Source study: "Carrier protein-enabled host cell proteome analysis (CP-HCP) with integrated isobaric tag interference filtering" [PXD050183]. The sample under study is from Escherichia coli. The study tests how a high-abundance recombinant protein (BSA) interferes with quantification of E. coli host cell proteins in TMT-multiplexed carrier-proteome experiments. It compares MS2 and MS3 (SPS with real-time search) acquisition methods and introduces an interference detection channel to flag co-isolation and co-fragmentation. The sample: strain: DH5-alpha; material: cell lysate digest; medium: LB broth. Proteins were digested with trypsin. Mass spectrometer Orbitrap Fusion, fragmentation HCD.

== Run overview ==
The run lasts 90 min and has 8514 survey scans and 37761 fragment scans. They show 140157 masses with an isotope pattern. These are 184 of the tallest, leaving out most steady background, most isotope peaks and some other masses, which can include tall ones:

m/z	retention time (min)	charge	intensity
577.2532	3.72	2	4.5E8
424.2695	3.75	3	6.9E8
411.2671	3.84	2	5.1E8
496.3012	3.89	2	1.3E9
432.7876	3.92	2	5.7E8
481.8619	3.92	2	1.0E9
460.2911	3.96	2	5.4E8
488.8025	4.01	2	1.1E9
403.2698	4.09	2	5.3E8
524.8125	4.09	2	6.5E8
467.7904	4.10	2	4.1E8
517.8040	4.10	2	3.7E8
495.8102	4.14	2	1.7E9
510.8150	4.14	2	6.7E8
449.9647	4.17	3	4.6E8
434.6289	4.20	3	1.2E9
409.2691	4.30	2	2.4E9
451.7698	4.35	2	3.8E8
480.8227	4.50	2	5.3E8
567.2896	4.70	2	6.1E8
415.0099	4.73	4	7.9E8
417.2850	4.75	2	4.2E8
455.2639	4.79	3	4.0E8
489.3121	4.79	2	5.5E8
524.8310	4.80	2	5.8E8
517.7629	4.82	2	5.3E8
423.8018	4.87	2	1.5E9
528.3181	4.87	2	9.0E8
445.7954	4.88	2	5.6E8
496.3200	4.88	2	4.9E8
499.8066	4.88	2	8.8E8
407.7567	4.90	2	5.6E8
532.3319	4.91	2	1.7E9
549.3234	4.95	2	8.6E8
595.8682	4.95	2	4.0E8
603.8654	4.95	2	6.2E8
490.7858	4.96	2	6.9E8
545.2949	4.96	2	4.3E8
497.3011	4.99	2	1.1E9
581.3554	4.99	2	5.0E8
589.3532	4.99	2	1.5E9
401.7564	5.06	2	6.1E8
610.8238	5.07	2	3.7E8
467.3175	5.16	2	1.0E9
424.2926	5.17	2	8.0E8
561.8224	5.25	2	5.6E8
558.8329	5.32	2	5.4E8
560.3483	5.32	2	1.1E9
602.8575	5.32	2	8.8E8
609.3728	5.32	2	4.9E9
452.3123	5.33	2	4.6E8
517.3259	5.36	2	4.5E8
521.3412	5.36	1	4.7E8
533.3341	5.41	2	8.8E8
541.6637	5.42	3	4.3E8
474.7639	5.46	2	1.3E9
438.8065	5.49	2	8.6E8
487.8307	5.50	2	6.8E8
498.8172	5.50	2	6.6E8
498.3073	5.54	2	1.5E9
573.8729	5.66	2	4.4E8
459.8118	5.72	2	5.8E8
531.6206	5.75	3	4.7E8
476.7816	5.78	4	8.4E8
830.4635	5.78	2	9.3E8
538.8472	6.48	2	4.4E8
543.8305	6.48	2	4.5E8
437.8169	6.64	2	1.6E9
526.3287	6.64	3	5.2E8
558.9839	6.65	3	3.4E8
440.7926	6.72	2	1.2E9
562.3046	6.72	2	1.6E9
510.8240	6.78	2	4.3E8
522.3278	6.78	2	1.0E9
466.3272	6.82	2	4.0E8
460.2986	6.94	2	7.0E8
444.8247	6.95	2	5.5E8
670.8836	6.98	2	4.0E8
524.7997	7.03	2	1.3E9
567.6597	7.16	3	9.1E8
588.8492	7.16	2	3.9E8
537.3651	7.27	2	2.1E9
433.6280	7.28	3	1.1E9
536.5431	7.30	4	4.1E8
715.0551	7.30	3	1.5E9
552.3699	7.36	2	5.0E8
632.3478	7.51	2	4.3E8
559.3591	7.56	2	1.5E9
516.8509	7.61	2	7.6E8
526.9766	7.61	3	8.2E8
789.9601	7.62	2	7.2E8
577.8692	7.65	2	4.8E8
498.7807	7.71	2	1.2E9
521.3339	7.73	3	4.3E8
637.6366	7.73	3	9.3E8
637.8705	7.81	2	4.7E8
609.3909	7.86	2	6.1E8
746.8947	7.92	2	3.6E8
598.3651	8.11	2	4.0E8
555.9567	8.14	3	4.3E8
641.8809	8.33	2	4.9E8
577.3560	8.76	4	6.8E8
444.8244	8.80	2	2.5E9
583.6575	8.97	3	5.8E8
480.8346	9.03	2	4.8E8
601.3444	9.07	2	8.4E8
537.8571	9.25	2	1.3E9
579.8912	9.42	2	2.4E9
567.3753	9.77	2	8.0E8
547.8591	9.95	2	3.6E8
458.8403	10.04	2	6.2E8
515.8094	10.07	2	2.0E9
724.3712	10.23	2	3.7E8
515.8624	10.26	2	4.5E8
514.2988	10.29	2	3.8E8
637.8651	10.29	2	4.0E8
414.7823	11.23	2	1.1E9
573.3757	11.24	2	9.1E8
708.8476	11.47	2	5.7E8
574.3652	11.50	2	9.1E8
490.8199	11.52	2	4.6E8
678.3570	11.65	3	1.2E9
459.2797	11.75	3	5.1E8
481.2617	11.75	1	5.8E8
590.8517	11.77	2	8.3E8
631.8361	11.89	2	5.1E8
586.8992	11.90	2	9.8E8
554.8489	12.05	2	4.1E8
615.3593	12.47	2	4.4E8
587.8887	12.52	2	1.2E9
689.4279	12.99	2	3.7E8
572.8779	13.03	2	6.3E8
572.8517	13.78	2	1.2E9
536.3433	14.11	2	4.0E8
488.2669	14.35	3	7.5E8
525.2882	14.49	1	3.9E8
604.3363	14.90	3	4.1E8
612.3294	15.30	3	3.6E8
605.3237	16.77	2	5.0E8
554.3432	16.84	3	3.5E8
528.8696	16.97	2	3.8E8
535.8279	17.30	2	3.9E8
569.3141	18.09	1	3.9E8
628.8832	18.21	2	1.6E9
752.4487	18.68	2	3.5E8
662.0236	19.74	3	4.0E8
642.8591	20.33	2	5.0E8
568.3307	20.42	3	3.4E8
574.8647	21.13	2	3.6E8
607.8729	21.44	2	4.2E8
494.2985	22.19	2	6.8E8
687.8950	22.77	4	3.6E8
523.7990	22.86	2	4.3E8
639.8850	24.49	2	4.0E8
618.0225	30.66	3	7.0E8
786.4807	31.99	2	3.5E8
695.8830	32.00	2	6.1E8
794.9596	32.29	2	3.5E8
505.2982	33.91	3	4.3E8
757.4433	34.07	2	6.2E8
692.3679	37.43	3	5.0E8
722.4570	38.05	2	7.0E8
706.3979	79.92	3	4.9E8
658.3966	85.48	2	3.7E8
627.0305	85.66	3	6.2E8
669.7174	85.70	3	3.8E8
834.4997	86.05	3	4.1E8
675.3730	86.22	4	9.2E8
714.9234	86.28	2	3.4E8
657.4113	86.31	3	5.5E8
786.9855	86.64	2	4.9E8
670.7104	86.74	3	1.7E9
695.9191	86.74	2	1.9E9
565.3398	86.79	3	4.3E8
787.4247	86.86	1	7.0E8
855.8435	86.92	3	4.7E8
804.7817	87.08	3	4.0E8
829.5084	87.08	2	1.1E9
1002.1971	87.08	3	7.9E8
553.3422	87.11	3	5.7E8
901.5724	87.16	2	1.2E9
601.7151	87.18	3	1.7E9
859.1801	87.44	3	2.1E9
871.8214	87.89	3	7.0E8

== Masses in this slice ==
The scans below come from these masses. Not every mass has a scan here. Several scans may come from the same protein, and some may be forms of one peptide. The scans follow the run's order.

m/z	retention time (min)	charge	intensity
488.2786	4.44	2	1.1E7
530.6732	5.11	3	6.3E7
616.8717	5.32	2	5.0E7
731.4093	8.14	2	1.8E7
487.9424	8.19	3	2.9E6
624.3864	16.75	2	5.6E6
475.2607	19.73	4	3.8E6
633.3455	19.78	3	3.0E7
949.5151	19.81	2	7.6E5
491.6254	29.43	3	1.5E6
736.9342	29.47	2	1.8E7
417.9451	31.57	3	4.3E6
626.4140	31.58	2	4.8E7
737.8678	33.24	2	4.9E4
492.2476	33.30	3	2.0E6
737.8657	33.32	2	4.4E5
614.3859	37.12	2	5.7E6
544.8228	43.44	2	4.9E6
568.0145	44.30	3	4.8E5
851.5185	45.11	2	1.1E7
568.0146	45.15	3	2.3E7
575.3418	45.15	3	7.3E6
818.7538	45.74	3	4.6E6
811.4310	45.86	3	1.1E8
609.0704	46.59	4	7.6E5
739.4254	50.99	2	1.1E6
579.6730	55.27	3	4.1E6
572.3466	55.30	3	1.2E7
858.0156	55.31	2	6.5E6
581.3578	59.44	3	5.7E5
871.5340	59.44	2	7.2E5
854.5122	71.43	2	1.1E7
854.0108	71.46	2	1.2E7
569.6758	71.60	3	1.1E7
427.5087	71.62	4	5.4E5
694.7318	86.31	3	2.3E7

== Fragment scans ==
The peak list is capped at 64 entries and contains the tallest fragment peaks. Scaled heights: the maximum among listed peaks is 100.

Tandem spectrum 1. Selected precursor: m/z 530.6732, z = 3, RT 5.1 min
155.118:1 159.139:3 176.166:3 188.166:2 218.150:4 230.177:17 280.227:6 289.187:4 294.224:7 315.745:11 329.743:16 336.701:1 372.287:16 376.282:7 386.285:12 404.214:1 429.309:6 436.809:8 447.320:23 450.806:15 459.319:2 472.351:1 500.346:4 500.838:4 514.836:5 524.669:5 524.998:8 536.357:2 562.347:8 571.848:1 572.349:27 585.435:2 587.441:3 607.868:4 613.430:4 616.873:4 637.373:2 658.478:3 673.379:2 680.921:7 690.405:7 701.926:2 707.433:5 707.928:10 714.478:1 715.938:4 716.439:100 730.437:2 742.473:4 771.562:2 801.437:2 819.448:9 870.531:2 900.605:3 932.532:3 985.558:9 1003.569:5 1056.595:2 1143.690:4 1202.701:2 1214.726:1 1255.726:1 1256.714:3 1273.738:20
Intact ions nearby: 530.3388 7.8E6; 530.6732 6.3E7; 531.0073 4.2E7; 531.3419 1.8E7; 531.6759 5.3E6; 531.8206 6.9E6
Possible sequences:
1) [TMT6plex]-K[TMT6plex]AIEQDAK[TMT6plex] (prob. 99%)
Marked peaks: 376.282 [y1], 447.320 [y2], 562.347 [y3], 690.405 [y4], 819.448 [y5], 932.532 [y6], 1003.569 [y7], 587.441 [b1], 294.224 [b1^2+], 658.478 [b2], 329.743 [b2^2+], 771.562 [b3], 386.285 [b3^2+], 900.605 [b4], 450.806 [b4^2+], 514.836 [b5^2+], 1143.690 [b6], 572.349 [b6^2+], 1214.726 [b7], 607.868 [b7^2+], 429.309 [y2-H2O], 673.379 [y4-NH3], 336.701 [y4-H2O^2+], 801.437 [y5-H2O], 985.558 [y7-H2O], 524.669 [prec-H2O^3+], 524.998 [prec-NH3^3+]

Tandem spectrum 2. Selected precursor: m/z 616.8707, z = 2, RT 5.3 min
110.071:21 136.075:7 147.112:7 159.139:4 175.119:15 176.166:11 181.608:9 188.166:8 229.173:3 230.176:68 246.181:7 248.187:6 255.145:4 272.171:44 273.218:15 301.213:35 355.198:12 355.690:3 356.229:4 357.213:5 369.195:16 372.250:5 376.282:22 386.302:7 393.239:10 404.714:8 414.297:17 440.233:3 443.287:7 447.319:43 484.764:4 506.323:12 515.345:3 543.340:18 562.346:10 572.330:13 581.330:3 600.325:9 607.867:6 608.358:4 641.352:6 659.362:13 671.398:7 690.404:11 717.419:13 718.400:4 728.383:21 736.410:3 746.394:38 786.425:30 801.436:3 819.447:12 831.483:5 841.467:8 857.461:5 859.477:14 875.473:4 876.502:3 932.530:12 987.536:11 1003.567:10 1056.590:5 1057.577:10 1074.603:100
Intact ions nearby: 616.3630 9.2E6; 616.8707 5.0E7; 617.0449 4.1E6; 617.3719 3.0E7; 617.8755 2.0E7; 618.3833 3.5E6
Relative to scan 1, this peptide measures about 357.27 Da lighter. The peaks in common include scan 1's y1, y2, y3, y4, y5 and y6. Shifted by that mass: that scan's b2 to 301.213 (b1 here), b3 to 414.297 (b2 here), b4 to 543.340 (b3 here), b6 to 786.425 (b5 here), b7 to 857.461 (b6 here).
Possible sequences:
1) [TMT6plex]-AIEQDAK[TMT6plex] (prob. 99%)
Marked peaks: 376.282 [y1], 447.319 [y2], 562.346 [y3], 690.404 [y4], 819.447 [y5], 932.530 [y6], 301.213 [b1], 414.297 [b2], 543.340 [b3], 671.398 [b4], 786.425 [b5], 857.461 [b6], 801.436 [y5-H2O], 273.218 [a1], 386.302 [a2], 515.345 [a3], 607.867 [prec-H2O^2+], 608.358 [prec-NH3^2+]

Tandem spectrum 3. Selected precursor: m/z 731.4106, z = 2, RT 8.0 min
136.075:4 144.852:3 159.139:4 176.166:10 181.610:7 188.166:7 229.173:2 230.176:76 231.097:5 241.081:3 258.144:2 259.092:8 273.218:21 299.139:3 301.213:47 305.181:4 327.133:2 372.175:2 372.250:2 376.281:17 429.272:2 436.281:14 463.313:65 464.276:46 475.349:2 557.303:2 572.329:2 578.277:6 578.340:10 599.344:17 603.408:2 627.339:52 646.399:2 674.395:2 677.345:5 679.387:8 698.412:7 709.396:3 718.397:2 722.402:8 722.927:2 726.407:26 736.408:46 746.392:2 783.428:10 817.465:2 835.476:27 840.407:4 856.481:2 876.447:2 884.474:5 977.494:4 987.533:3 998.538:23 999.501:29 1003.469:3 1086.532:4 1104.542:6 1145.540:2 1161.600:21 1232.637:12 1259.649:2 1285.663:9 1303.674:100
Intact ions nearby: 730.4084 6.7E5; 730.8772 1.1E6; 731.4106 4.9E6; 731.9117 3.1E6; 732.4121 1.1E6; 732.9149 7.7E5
Possible sequences:
1) [TMT6plex]-AYYVGTDSK[TMT6plex] (prob. 99%)
Marked peaks: 376.281 [y1], 463.313 [y2], 578.340 [y3], 679.387 [y4], 736.408 [y5], 835.476 [y6], 998.538 [y7], 1161.600 [y8], 301.213 [b1], 464.276 [b2], 627.339 [b3], 726.407 [b4], 783.428 [b5], 884.474 [b6], 999.501 [b7], 1086.532 [b8], 718.397 [y5-H2O], 817.465 [y6-H2O], 273.218 [a1], 436.281 [a2], 599.344 [a3], 698.412 [a4], 856.481 [a6], 722.402 [prec-H2O^2+], 258.144 [internal-VGT], 299.139 [internal-YY-CO], 327.133 [internal-YY], 136.075 [imm. Y]
Another precursor seems to contribute: [TMT6plex]-AAAESSIQVK[TMT6plex] [z=2] - 475.349 [y2], 572.329 [b4], 603.408 [y3], 746.392 [b6], 987.533 [b8]

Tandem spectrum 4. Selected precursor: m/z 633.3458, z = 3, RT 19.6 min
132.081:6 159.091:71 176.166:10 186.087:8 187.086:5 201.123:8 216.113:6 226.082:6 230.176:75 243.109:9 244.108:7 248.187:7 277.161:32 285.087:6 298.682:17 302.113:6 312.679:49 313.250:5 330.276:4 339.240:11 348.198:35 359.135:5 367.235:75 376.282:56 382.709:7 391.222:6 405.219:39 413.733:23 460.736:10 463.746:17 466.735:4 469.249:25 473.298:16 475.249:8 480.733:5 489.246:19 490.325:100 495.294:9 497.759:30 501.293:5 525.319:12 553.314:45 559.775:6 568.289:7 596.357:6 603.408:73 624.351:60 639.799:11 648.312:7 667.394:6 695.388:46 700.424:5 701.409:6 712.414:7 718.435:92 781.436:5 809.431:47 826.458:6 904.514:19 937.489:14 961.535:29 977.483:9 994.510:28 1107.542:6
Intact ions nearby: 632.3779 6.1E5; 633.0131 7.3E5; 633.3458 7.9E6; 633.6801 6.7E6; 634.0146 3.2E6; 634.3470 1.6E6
Possible sequences:
1) [TMT6plex]-HWAANQGWDLNK[TMT6plex] (prob. 99%)
Marked peaks: 376.282 [y1], 490.325 [y2], 603.408 [y3], 718.435 [y4], 904.514 [y5], 961.535 [y6], 367.235 [b1], 553.314 [b2], 277.161 [b2^2+], 624.351 [b3], 312.679 [b3^2+], 695.388 [b4], 348.198 [b4^2+], 809.431 [b5], 405.219 [b5^2+], 937.489 [b6], 469.249 [b6^2+], 994.510 [b7], 497.759 [b7^2+], 648.312 [b9^2+], 473.298 [y2-NH3], 700.424 [y4-H2O], 701.409 [y4-NH3], 460.736 [b6-NH3^2+], 977.483 [b7-NH3], 489.246 [b7-NH3^2+], 639.799 [b9-NH3^2+], 339.240 [a1], 525.319 [a2], 596.357 [a3], 667.394 [a4], 781.436 [a5], 186.087 [internal-AN], 216.113 [internal-GW-CO], 243.109 [internal-NQ], 244.108 [internal-GW], 302.113 [internal-WD], 359.135 [internal-GWD], 159.091 [imm. W]

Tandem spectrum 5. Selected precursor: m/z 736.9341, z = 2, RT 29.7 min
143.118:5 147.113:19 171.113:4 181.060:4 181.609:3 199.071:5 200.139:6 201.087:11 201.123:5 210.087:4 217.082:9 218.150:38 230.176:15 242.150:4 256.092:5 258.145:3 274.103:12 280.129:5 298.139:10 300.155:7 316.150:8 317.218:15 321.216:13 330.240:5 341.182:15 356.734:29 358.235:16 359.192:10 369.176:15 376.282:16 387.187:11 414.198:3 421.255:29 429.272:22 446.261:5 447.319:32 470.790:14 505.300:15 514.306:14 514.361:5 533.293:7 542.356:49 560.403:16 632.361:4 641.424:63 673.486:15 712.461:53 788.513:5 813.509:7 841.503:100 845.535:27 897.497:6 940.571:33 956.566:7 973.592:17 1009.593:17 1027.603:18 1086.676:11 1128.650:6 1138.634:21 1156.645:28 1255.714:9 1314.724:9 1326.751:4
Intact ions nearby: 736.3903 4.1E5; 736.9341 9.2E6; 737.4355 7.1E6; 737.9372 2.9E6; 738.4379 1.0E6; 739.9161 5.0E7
Possible sequences:
1) ESGIIQGDLIAK[TMT6plex] (prob. 99%)
Marked peaks: 376.282 [y1], 447.319 [y2], 560.403 [y3], 673.486 [y4], 788.513 [y5], 845.535 [y6], 973.592 [y7], 1086.676 [y8], 217.082 [b2], 274.103 [b3], 387.187 [b4], 956.566 [y7-NH3], 199.071 [b2-H2O], 256.092 [b3-H2O], 369.176 [b4-H2O], 359.192 [a4], 258.145 [internal-SGI], 414.198 [internal-IQGD]

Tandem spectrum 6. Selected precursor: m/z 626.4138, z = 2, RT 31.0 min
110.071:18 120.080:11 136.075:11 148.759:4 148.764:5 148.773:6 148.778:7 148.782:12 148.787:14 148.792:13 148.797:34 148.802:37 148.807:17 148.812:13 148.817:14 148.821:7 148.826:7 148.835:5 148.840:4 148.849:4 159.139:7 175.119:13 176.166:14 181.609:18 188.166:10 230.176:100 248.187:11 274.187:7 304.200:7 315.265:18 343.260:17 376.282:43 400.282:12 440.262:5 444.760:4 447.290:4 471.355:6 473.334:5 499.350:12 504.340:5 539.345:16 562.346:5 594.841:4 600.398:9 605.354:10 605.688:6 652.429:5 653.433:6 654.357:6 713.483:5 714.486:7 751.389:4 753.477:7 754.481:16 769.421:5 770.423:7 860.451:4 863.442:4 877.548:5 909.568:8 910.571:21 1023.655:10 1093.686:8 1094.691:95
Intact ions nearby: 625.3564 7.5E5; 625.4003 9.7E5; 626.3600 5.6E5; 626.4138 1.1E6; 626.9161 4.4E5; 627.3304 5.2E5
Possible sequences:
1) [TMT6plex]-IGVTIYK[TMT6plex] (prob. 98%)
Marked peaks: 376.282 [y1], 539.345 [y2], 652.429 [y3], 753.477 [y4], 909.568 [y6], 343.260 [b1], 400.282 [b2], 499.350 [b3], 600.398 [b4], 713.483 [b5], 315.265 [a1], 471.355 [a3], 136.075 [imm. Y]

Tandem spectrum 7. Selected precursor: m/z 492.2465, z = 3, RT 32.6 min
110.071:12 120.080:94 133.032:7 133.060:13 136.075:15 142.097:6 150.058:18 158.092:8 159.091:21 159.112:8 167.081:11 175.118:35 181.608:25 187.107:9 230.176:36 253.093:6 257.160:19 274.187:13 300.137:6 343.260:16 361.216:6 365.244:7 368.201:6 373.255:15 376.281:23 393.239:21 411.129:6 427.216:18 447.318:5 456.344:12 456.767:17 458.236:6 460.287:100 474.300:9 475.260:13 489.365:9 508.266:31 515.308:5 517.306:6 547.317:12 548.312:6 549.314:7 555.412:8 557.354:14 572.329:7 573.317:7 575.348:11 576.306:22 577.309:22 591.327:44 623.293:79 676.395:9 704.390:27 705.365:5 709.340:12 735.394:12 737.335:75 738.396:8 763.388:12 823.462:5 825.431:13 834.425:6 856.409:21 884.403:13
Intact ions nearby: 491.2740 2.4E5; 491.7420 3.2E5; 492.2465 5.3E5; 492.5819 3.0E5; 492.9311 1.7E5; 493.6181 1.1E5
Possible sequences:
1) [TMT6plex]-YDDNFMSVVR (prob. 99%)
Marked peaks: 175.118 [y1], 274.187 [y2], 373.255 [y3], 460.287 [y4], 591.327 [y5], 738.396 [y6], 508.266 [b2], 623.293 [b3], 737.335 [b4], 884.403 [b5], 158.092 [y1-NH3], 257.160 [y2-NH3], 573.317 [y5-H2O], 834.425 [y7-H2O], 856.409 [a5], 159.112 [internal-SV-CO], 187.107 [internal-SV], 120.080 [imm. F], 136.075 [imm. Y]

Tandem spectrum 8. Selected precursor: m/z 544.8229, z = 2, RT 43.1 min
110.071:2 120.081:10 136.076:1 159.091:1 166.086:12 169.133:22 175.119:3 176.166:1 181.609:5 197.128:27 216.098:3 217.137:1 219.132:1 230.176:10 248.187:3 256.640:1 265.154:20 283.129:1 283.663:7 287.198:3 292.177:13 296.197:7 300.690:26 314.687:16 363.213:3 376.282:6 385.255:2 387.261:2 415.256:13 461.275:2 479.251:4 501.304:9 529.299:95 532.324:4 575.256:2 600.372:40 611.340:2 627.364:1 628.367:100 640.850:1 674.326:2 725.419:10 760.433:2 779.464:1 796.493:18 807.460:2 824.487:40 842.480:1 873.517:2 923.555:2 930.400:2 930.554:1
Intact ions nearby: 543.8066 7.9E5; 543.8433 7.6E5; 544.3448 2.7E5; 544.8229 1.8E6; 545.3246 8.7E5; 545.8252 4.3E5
Possible sequences:
1) [TMT6plex]-GQNVPVVF (prob. 99%)
Marked peaks: 166.086 [y1], 265.154 [y2], 461.275 [y4], 287.198 [b1], 415.256 [b2], 529.299 [b3], 628.367 [b4], 725.419 [b5], 824.487 [b6], 923.555 [b7], 611.340 [b4-NH3], 807.460 [b6-NH3], 387.261 [a2], 501.304 [a3], 600.372 [a4], 796.493 [a6], 169.133 [internal-VP-CO], 197.128 [internal-VP], 296.197 [internal-VPV], 120.081 [imm. F]

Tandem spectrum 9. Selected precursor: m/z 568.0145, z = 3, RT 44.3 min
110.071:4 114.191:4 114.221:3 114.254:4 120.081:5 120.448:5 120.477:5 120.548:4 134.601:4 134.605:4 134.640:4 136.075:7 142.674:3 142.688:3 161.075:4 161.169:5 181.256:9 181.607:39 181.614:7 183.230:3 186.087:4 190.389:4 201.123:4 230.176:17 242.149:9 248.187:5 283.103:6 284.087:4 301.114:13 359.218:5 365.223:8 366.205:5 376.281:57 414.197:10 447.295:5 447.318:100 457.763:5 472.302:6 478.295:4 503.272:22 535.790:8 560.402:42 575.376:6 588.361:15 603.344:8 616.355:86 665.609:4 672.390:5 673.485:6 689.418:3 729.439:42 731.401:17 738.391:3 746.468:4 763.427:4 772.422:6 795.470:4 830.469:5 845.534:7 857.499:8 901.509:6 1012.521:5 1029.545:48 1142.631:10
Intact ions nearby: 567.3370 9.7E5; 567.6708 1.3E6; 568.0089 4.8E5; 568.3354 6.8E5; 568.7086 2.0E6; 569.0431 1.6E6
Against scan 5, the neutral mass is about 229.17 Da heavier. Recurring here: scan 5's y1, y2, y3, y4 and y6. Shifted by that mass: scan 5's b3 to 503.272, b4 to 616.355.
Possible sequences:
1) [TMT6plex]-ESGIIQGDLIAK[TMT6plex] (prob. 99%)
Marked peaks: 376.281 [y1], 447.318 [y2], 560.402 [y3], 673.485 [y4], 845.534 [y6], 359.218 [b1], 503.272 [b3], 616.355 [b4], 729.439 [b5], 857.499 [b6], 1029.545 [b8], 1142.631 [b9], 478.295 [y7-H2O^2+], 1012.521 [b8-NH3], 588.361 [a4], 186.087 [internal-QG], 242.149 [internal-IQ]
Another precursor seems to contribute: [TMT6plex]-EIMQVALNQAK[TMT6plex] [z=3] - 472.302 [b2], 575.376 [y3], 603.344 [b3], 689.418 [y4], 731.401 [b4], 830.469 [b5], 901.509 [b6]

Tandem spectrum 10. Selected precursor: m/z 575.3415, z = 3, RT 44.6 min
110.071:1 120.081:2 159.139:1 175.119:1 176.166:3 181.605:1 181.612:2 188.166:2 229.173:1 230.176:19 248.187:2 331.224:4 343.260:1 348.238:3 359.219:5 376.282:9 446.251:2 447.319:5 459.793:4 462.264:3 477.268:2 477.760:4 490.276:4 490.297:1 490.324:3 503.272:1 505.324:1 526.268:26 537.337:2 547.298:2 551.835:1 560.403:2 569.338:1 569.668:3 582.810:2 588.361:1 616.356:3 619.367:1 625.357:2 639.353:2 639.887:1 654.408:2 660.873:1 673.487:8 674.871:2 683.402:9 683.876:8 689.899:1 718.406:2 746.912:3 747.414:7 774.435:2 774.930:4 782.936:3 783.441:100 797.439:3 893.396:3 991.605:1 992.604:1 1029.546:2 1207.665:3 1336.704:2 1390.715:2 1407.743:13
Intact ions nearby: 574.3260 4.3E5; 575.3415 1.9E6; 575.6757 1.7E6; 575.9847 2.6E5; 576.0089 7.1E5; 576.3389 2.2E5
Relative to scan 9, the neutral mass is about 21.98 Da heavier. The peaks in common include scan 9's b1, b3, b4, y1, y2, y3 and y4.
Possible sequences:
1) [TMT6plex]-ESGIIQGDLIAK[TMT6plex] and a sodium ion in place of a proton (+21.982 Da), position not fixed by the fragments (prob. 90%)
Marked peaks: 376.282 [y1], 447.319 [y2], 560.403 [y3], 673.487 [y4], 639.887 [y10^2+], 683.402 [y11^2+], 359.219 [b1], 446.251 [b2], 503.272 [b3], 616.356 [b4], 331.224 [a1], 588.361 [a4], 569.338 [prec-H2O^3+], 569.668 [prec-NH3^3+]

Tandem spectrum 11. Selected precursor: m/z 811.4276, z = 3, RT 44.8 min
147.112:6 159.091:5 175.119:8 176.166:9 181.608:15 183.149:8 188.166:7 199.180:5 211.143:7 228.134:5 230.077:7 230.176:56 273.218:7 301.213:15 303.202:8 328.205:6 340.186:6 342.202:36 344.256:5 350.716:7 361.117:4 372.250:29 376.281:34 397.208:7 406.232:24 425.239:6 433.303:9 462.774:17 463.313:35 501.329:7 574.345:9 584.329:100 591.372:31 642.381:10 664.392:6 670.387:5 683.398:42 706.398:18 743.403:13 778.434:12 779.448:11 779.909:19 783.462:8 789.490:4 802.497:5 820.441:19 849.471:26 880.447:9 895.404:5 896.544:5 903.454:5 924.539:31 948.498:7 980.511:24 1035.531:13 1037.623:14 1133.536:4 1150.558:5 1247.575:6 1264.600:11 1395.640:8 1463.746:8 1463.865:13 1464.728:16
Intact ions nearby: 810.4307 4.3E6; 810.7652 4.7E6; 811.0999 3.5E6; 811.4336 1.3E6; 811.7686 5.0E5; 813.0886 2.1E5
Possible sequences:
1) [TMT6plex]-AAPDVQLLMNDSQNDQSK[TMT6plex] (prob. 99%)
Marked peaks: 376.281 [y1], 463.313 [y2], 591.372 [y3], 706.398 [y4], 820.441 [y5], 948.498 [y6], 1035.531 [y7], 1150.558 [y8], 1264.600 [y9], 1395.640 [y10], 301.213 [b1], 372.250 [b2], 584.329 [b4], 683.398 [b5], 924.539 [b7], 1037.623 [b8], 574.345 [y3-NH3], 1133.536 [y8-NH3], 1247.575 [y9-NH3], 273.218 [a1], 344.256 [a2], 896.544 [a7], 228.134 [internal-VQ], 230.077 [internal-ND], 361.117 [internal-MND]

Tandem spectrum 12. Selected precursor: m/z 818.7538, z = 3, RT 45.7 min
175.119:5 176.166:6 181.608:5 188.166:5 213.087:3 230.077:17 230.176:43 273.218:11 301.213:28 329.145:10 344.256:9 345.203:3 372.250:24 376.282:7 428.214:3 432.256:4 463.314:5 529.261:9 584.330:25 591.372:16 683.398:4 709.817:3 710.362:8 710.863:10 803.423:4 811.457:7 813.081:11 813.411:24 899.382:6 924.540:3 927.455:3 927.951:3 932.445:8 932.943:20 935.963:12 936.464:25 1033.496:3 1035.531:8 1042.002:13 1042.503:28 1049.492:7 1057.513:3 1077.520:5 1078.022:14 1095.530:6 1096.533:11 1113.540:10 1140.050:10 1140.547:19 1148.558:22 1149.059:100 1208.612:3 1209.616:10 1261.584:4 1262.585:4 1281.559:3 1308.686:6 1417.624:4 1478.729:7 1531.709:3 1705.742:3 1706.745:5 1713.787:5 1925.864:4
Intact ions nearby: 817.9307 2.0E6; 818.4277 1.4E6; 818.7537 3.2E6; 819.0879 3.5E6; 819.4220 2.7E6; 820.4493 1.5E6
Relative to scan 11, the neutral mass is about 21.98 Da heavier. Shared peaks include scan 11's b2, b4, b5, b7, y1, y2, y3 and y7. Shifted by that mass: scan 11's y10 to 1417.624.
Possible sequences:
1) [TMT6plex]-AAPDVQLLMNDSQNDQSK[TMT6plex] and a sodium ion in place of a proton (+21.982 Da), position not fixed by the fragments (prob. 90%)
Marked peaks: 376.282 [y1], 463.314 [y2], 591.372 [y3], 1035.531 [y7], 1417.624 [y10], 935.963 [y14^2+], 1042.002 [y16^2+], 1077.520 [y17^2+], 301.213 [b1], 372.250 [b2], 584.330 [b4], 683.398 [b5], 811.457 [b6], 924.540 [b7], 803.423 [y5-NH3], 813.411 [y12-H2O^2+], 927.455 [y14-NH3^2+], 1033.496 [y16-NH3^2+], 273.218 [a1], 344.256 [a2], 813.081 [prec-NH3^3+], 927.951 [y14-NH3^2+ isotope], 936.464 [y14^2+ isotope], 1042.503 [y16^2+ isotope]

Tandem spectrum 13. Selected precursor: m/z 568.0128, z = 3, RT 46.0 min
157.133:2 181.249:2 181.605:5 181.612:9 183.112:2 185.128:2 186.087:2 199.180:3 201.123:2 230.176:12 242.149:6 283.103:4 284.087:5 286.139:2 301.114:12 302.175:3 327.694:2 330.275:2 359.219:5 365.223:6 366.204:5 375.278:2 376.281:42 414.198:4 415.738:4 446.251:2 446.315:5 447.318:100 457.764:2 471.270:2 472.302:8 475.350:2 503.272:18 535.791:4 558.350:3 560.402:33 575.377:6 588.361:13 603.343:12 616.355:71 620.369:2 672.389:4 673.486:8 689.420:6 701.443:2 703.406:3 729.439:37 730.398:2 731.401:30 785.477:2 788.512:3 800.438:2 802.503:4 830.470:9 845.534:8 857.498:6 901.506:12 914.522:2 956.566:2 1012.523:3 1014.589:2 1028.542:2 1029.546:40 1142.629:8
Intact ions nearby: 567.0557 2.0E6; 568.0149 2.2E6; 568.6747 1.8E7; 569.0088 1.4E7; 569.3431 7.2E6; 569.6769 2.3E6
Same precursor as scan 9, but 2 min later. Shared peaks include that scan's b6, b8, b9, y1, y2, y3, y4 and y6.
Possible sequences:
1) [TMT6plex]-ESGIIQGDLIAK[TMT6plex] (prob. 99%)
Marked peaks: 376.281 [y1], 447.318 [y2], 560.402 [y3], 673.486 [y4], 788.512 [y5], 845.534 [y6], 359.219 [b1], 446.251 [b2], 503.272 [b3], 616.355 [b4], 729.439 [b5], 857.498 [b6], 914.522 [b7], 1029.546 [b8], 1142.629 [b9], 956.566 [y7-NH3], 1012.523 [b8-NH3], 588.361 [a4], 701.443 [a5], 157.133 [internal-IA-CO], 185.128 [internal-IA], 186.087 [internal-QG]

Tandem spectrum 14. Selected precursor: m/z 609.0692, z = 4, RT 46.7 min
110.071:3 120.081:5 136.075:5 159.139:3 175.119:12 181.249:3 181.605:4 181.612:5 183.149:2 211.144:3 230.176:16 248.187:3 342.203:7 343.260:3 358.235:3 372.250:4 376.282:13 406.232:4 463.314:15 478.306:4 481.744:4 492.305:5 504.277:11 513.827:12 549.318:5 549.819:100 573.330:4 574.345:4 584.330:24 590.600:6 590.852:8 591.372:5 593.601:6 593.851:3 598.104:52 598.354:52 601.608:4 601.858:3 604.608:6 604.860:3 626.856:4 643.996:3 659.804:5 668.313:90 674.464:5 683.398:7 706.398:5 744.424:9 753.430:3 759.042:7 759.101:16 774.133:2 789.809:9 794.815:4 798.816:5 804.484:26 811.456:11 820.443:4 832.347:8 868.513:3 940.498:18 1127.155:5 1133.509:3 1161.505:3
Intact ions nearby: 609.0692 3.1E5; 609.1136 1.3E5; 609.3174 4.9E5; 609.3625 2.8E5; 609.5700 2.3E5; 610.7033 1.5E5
Possible sequences:
1) [TMT6plex]-AAPDVQLLMN[Deamidated]DSQNDQSK[TMT6plex] (prob. 45%)
2) [TMT6plex]-AAPDVQLLMNDSQNDQSK[TMT6plex] selected as M+1 (prob. 30%)
3) [TMT6plex]-AAPDVQLLMNDSQ[Deamidated]NDQSK[TMT6plex] (prob. 10%)
4) other (prob. 15%)
The extra dalton could be deamidation or an isotope peak.
Marked peaks for the leading candidate: 376.282 [y1], 463.314 [y2], 591.372 [y3], 706.398 [y4], 820.443 [y5], 372.250 [b2], 584.330 [b4], 683.398 [b5], 811.456 [b6], 574.345 [y3-NH3]

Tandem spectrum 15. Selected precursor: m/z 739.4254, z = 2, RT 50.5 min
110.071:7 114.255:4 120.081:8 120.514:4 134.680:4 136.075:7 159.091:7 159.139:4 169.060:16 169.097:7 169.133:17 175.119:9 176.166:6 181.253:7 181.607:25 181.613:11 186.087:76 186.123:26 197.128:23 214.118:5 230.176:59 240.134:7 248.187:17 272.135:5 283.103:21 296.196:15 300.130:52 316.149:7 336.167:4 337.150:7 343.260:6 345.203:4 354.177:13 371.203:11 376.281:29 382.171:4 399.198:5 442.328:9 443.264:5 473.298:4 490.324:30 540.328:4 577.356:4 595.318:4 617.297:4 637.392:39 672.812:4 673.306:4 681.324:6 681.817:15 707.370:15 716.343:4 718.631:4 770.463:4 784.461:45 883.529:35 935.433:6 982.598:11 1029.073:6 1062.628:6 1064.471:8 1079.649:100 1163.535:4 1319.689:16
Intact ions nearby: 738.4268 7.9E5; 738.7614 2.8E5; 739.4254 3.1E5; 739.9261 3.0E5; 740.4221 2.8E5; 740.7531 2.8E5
Possible sequences:
1) GQNVPVVFFNK[TMT6plex] (prob. 99%)
Marked peaks: 376.281 [y1], 490.324 [y2], 637.392 [y3], 784.461 [y4], 883.529 [y5], 982.598 [y6], 1079.649 [y7], 540.328 [y7^2+], 186.087 [b2], 300.130 [b3], 399.198 [b4], 595.318 [b6], 473.298 [y2-NH3], 1062.628 [y7-NH3], 169.060 [b2-NH3], 283.103 [b3-NH3], 382.171 [b4-NH3], 272.135 [a3], 371.203 [a4], 169.133 [internal-VP-CO], 186.123 [internal-NV-CO], 197.128 [internal-VP], 214.118 [internal-NV], 296.196 [internal-VPV], 443.264 [internal-PVVF], 120.081 [imm. F]

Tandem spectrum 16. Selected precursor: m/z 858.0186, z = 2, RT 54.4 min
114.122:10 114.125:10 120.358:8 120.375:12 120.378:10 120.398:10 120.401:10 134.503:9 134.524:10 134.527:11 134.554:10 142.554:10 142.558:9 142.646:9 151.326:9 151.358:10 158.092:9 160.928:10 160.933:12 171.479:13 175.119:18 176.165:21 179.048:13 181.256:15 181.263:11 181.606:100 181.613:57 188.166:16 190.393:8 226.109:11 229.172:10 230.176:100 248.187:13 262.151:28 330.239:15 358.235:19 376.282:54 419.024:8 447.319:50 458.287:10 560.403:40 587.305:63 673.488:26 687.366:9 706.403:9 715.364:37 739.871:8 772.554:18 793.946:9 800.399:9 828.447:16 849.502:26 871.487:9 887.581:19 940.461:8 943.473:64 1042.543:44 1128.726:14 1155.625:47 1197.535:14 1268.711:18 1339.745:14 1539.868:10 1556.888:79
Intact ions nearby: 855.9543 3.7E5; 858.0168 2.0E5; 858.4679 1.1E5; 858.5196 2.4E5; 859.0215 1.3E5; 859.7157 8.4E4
Possible sequences:
1) [TMT6plex]-QNDQIDVLLAK[TMT6plex] (prob. 99%)
Marked peaks: 376.282 [y1], 447.319 [y2], 560.403 [y3], 673.488 [y4], 772.554 [y5], 887.581 [y6], 1128.726 [y8], 358.235 [b1], 587.305 [b3], 715.364 [b4], 828.447 [b5], 943.473 [b6], 1042.543 [b7], 1155.625 [b8], 1268.711 [b9], 1339.745 [b10], 330.239 [a1], 687.366 [a4], 849.502 [prec-NH3^2+]

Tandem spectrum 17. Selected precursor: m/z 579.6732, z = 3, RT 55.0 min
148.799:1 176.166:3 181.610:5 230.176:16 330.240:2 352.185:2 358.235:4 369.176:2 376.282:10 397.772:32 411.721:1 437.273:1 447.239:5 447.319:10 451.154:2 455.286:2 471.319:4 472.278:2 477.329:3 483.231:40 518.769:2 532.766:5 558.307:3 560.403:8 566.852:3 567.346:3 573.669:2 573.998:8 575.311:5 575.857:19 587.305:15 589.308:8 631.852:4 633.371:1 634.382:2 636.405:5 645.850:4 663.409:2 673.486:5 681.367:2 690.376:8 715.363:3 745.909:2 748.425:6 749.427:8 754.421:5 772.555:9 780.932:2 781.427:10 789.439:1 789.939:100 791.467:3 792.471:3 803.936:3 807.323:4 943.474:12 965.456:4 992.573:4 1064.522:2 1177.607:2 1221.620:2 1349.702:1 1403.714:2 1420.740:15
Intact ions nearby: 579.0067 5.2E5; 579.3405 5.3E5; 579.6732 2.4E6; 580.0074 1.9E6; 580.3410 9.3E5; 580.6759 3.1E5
Against scan 16, this peptide measures about 21.98 Da heavier. The peaks in common include that scan's b1, b3, b4, y1, y2, y3, y4 and y5. Moved by the same mass: that scan's b6 to 965.456, b7 to 1064.522, b8 to 1177.607.
Possible sequences:
1) [TMT6plex]-QNDQIDVLLAK[TMT6plex] with a sodium ion in place of a proton (+21.982 Da); the site is not settled (prob. 90%)
Marked peaks: 376.282 [y1], 447.319 [y2], 560.403 [y3], 673.486 [y4], 772.555 [y5], 455.286 [y6^2+], 575.857 [y8^2+], 633.371 [y9^2+], 358.235 [b1], 472.278 [b2], 587.305 [b3], 715.363 [b4], 965.456 [b6], 1064.522 [b7], 1177.607 [b8], 566.852 [y8-H2O^2+], 567.346 [y8-NH3^2+], 330.240 [a1], 573.669 [prec-H2O^3+], 573.998 [prec-NH3^3+]

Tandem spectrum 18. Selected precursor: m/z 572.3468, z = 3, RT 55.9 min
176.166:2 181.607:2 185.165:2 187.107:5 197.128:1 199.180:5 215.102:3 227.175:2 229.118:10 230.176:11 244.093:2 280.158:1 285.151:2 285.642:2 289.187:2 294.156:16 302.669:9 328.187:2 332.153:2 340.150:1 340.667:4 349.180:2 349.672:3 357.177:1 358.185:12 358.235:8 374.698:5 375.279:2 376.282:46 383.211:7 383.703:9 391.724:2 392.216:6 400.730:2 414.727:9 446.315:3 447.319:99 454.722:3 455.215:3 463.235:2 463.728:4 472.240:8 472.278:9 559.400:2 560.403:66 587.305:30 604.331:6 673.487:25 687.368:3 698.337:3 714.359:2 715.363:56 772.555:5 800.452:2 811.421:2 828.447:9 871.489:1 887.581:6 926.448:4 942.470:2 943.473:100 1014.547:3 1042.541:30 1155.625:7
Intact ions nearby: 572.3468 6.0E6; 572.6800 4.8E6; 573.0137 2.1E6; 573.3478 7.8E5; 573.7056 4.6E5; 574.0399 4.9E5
Same neutral mass as scan 16, in a different charge state, but 2 min later. Recurring here: that scan's b7, b8, y1, y2, y3, y4, y5 and y6.
Possible sequences:
1) [TMT6plex]-QNDQIDVLLAK[TMT6plex] (prob. 99%)
Marked peaks: 376.282 [y1], 447.319 [y2], 560.403 [y3], 673.487 [y4], 772.555 [y5], 887.581 [y6], 358.235 [b1], 472.278 [b2], 587.305 [b3], 715.363 [b4], 828.447 [b5], 943.473 [b6], 1042.541 [b7], 1155.625 [b8], 698.337 [b4-NH3], 811.421 [b5-NH3], 926.448 [b6-NH3], 687.368 [a4], 800.452 [a5], 1014.547 [a7], 187.107 [internal-DV-CO], 199.180 [internal-LL-CO], 215.102 [internal-DV], 227.175 [internal-LL], 229.118 [internal-ID], 244.093 [internal-DQ], 328.187 [internal-IDV], 357.177 [internal-DQI]

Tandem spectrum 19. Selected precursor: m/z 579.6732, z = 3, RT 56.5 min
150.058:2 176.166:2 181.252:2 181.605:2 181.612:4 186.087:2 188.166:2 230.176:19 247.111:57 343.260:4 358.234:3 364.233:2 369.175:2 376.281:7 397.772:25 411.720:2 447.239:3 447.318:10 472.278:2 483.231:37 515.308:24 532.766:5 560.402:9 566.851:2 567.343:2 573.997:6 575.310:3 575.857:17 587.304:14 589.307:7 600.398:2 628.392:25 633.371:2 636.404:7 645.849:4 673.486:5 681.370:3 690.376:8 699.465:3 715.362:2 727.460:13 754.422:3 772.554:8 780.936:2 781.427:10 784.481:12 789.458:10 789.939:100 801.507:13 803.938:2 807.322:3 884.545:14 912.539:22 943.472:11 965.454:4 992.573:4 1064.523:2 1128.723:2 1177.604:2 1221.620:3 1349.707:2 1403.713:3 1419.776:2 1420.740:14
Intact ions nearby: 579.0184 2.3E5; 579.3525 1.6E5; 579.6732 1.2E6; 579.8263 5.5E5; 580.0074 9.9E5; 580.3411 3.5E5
Same precursor as scan 17, but 2 min later. The peaks in common include that scan's b8, y1, y2, y3, y4, y5, y8^2+ and y9^2+.
Possible sequences:
1) [TMT6plex]-QNDQIDVLLAK[TMT6plex] with a sodium ion in place of a proton (+21.982 Da) (unlocalised) (prob. 90%)
Marked peaks: 376.281 [y1], 447.318 [y2], 560.402 [y3], 673.486 [y4], 772.554 [y5], 575.857 [y8^2+], 633.371 [y9^2+], 358.234 [b1], 472.278 [b2], 587.304 [b3], 715.362 [b4], 965.454 [b6], 1064.523 [b7], 1177.604 [b8], 566.851 [y8-H2O^2+], 567.343 [y8-NH3^2+], 573.997 [prec-NH3^3+]

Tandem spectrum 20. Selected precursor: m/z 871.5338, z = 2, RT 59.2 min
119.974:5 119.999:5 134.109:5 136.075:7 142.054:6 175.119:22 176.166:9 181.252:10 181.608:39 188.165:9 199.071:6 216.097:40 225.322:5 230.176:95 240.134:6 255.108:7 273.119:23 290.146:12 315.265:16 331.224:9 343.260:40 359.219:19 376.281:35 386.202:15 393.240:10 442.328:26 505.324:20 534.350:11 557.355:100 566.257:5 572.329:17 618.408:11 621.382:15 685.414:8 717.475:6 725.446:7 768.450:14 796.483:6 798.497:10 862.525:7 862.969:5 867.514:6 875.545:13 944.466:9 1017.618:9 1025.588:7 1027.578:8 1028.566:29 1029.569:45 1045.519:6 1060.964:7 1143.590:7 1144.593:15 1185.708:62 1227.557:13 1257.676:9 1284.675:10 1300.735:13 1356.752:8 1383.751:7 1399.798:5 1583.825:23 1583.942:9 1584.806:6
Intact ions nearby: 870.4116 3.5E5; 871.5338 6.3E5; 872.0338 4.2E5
Possible sequences:
1) [TMT6plex]-LVDPAAAGTVIEK[TMT6plex] (prob. 99%)
Marked peaks: 376.281 [y1], 505.324 [y2], 618.408 [y3], 717.475 [y4], 875.545 [y6], 1017.618 [y8], 1185.708 [y10], 1300.735 [y11], 1399.798 [y12], 343.260 [b1], 442.328 [b2], 557.355 [b3], 725.446 [b5], 796.483 [b6], 867.514 [b7], 1025.588 [b9], 315.265 [a1], 862.525 [prec-H2O^2+], 240.134 [internal-PAA]

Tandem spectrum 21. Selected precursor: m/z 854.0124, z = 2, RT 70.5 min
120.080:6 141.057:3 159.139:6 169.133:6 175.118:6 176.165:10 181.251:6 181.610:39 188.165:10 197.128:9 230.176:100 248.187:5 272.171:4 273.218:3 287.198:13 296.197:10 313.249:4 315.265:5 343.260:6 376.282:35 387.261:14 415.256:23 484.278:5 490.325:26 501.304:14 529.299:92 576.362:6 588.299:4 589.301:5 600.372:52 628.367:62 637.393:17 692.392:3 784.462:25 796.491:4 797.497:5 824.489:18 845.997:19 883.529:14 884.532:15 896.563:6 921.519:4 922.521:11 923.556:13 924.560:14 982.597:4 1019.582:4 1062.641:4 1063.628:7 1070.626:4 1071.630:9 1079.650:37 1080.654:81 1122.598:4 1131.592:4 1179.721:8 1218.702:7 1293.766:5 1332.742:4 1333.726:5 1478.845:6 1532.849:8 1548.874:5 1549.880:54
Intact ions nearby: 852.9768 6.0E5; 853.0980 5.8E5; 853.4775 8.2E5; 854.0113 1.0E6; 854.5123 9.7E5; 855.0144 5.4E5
Compared with scan 15, the neutral mass is about 229.17 Da heavier. Shared peaks include that scan's y1, y2, y3, y4, y5, y6 and y7. Shifted by that mass: scan 15's b2 to 415.256, b3 to 529.299, b4 to 628.367, b6 to 824.489.
Possible sequences:
1) [TMT6plex]-GQNVPVVFFNK[TMT6plex] (prob. 99%)
Marked peaks: 376.282 [y1], 490.325 [y2], 637.393 [y3], 784.462 [y4], 883.529 [y5], 982.597 [y6], 1079.650 [y7], 287.198 [b1], 415.256 [b2], 529.299 [b3], 628.367 [b4], 824.489 [b6], 923.556 [b7], 1070.626 [b8], 1062.641 [y7-NH3], 387.261 [a2], 501.304 [a3], 600.372 [a4], 796.491 [a6], 120.080 [imm. F], 884.532 [y5 isotope], 924.560 [b7 isotope]

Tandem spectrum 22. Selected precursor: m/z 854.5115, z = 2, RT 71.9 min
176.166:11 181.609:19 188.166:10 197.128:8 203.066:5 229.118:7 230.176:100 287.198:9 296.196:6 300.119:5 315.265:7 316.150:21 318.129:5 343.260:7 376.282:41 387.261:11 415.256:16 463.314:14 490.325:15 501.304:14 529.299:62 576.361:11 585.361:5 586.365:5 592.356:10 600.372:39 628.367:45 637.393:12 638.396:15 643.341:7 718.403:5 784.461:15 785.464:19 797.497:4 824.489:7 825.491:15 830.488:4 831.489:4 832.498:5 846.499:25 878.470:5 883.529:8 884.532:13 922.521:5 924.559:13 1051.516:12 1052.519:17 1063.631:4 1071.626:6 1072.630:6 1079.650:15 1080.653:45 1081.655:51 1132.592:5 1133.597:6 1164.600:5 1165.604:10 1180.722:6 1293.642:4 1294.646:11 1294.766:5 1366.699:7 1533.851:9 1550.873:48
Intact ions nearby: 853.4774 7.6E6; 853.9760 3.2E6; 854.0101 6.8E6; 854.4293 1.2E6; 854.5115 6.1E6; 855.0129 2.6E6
Possible sequences:
1) [TMT6plex]-GQNVPVVFFNK[TMT6plex] selected as M+1 (prob. 99%)
Marked peaks: 376.282 [y1], 490.325 [y2], 637.393 [y3], 784.461 [y4], 883.529 [y5], 1079.650 [y7], 287.198 [b1], 415.256 [b2], 529.299 [b3], 628.367 [b4], 824.489 [b6], 387.261 [a2], 501.304 [a3], 600.372 [a4], 638.396 [y3 isotope], 785.464 [y4 isotope], 825.491 [b6 isotope], 884.532 [y5 isotope], 1080.653 [y7 isotope], 1081.655 [y7 2nd isotope]

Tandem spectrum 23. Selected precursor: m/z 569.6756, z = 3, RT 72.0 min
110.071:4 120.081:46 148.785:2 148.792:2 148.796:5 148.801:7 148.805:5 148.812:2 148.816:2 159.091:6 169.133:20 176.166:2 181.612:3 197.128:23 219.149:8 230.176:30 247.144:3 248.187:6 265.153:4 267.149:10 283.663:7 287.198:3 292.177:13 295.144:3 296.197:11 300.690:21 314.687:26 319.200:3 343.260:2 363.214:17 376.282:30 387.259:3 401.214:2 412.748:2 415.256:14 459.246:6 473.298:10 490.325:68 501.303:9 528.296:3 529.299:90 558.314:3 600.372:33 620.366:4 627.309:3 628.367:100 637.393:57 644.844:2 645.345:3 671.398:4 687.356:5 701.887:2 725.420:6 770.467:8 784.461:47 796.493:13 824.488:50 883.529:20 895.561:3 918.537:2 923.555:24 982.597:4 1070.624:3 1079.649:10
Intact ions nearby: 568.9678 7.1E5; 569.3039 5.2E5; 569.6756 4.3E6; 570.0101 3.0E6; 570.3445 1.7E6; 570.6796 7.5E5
Same neutral mass as scan 21, at another charge, but 2 min later. The peaks in common include that scan's b8, y1, y2, y3, y4, y5, y6 and y7.
Possible sequences:
1) [TMT6plex]-GQNVPVVFFNK[TMT6plex] (prob. 99%)
Marked peaks: 376.282 [y1], 490.325 [y2], 637.393 [y3], 319.200 [y3^2+], 784.461 [y4], 883.529 [y5], 982.597 [y6], 1079.649 [y7], 287.198 [b1], 415.256 [b2], 529.299 [b3], 628.367 [b4], 725.420 [b5], 824.488 [b6], 923.555 [b7], 1070.624 [b8], 473.298 [y2-NH3], 620.366 [y3-NH3], 387.259 [a2], 501.303 [a3], 600.372 [a4], 796.493 [a6], 895.561 [a7], 169.133 [internal-VP-CO], 197.128 [internal-VP], 219.149 [internal-VF-CO], 247.144 [internal-VF], 267.149 [internal-FF-CO], 295.144 [internal-FF], 296.197 [internal-VPV], 120.081 [imm. F]

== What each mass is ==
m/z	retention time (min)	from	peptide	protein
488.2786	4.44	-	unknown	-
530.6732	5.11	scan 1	[TMT6plex]-K[TMT6plex]AIEQDAK[TMT6plex]	mglB
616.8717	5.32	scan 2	[TMT6plex]-AIEQDAK[TMT6plex]	mglB
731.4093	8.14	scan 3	[TMT6plex]-AYYVGTDSK[TMT6plex]	mglB
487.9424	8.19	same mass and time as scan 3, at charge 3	[TMT6plex]-AYYVGTDSK[TMT6plex]	mglB
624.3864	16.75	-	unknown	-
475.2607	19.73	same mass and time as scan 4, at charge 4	[TMT6plex]-HWAANQGWDLNK[TMT6plex]	mglB
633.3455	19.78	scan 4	[TMT6plex]-HWAANQGWDLNK[TMT6plex]	mglB
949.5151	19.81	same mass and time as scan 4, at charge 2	[TMT6plex]-HWAANQGWDLNK[TMT6plex]	mglB
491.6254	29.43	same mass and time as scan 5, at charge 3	ESGIIQGDLIAK[TMT6plex]	mglB
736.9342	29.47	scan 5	ESGIIQGDLIAK[TMT6plex]	mglB
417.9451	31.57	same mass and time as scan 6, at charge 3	[TMT6plex]-IGVTIYK[TMT6plex]	mglB
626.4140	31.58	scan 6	[TMT6plex]-IGVTIYK[TMT6plex]	mglB
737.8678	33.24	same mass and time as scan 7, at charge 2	[TMT6plex]-YDDNFMSVVR	mglB
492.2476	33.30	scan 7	[TMT6plex]-YDDNFMSVVR	mglB
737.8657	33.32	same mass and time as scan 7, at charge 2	[TMT6plex]-YDDNFMSVVR	mglB
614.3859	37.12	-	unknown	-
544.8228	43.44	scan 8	[TMT6plex]-GQNVPVVF	mglB
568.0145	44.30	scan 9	[TMT6plex]-ESGIIQGDLIAK[TMT6plex]	mglB
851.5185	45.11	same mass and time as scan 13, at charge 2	[TMT6plex]-ESGIIQGDLIAK[TMT6plex]	mglB
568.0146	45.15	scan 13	[TMT6plex]-ESGIIQGDLIAK[TMT6plex]	mglB
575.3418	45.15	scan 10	[TMT6plex]-ESGIIQGDLIAK[TMT6plex], carrying a sodium ion in place of a proton (+21.982 Da) at an undetermined site	mglB
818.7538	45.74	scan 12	[TMT6plex]-AAPDVQLLMNDSQNDQSK[TMT6plex] with a sodium ion in place of a proton (+21.982 Da) (unlocalised)	mglB
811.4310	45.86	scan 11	[TMT6plex]-AAPDVQLLMNDSQNDQSK[TMT6plex]	mglB
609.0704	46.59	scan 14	[TMT6plex]-AAPDVQLLMN[Deamidated]DSQNDQSK[TMT6plex] (uncertain)	mglB
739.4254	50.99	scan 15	GQNVPVVFFNK[TMT6plex]	mglB
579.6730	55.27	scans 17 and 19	[TMT6plex]-QNDQIDVLLAK[TMT6plex] with a sodium ion in place of a proton (+21.982 Da) (unlocalised)	mglB
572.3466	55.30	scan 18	[TMT6plex]-QNDQIDVLLAK[TMT6plex]	mglB
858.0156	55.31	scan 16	[TMT6plex]-QNDQIDVLLAK[TMT6plex]	mglB
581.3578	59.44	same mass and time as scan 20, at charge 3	[TMT6plex]-LVDPAAAGTVIEK[TMT6plex]	mglB
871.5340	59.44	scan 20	[TMT6plex]-LVDPAAAGTVIEK[TMT6plex]	mglB
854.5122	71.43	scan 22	[TMT6plex]-GQNVPVVFFNK[TMT6plex] selected as M+1	mglB
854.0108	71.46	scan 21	[TMT6plex]-GQNVPVVFFNK[TMT6plex]	mglB
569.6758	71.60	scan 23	[TMT6plex]-GQNVPVVFFNK[TMT6plex]	mglB
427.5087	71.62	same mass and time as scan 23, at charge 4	[TMT6plex]-GQNVPVVFFNK[TMT6plex]	mglB
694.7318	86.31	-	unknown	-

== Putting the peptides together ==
- Scans 1, 2, 3, 4, 5, 6, 7, 8, 9, 10, 11, 12, 13, 14, 15, 16, 17, 18, 19, 20, 21, 22 and 23: 12 peptides of D-galactose/methyl-galactoside binding periplasmic protein MglB (mglB, P0AEE5). These scans cover residues 28-81, 90-102, 105-115 and 128-160 of its 332 residues.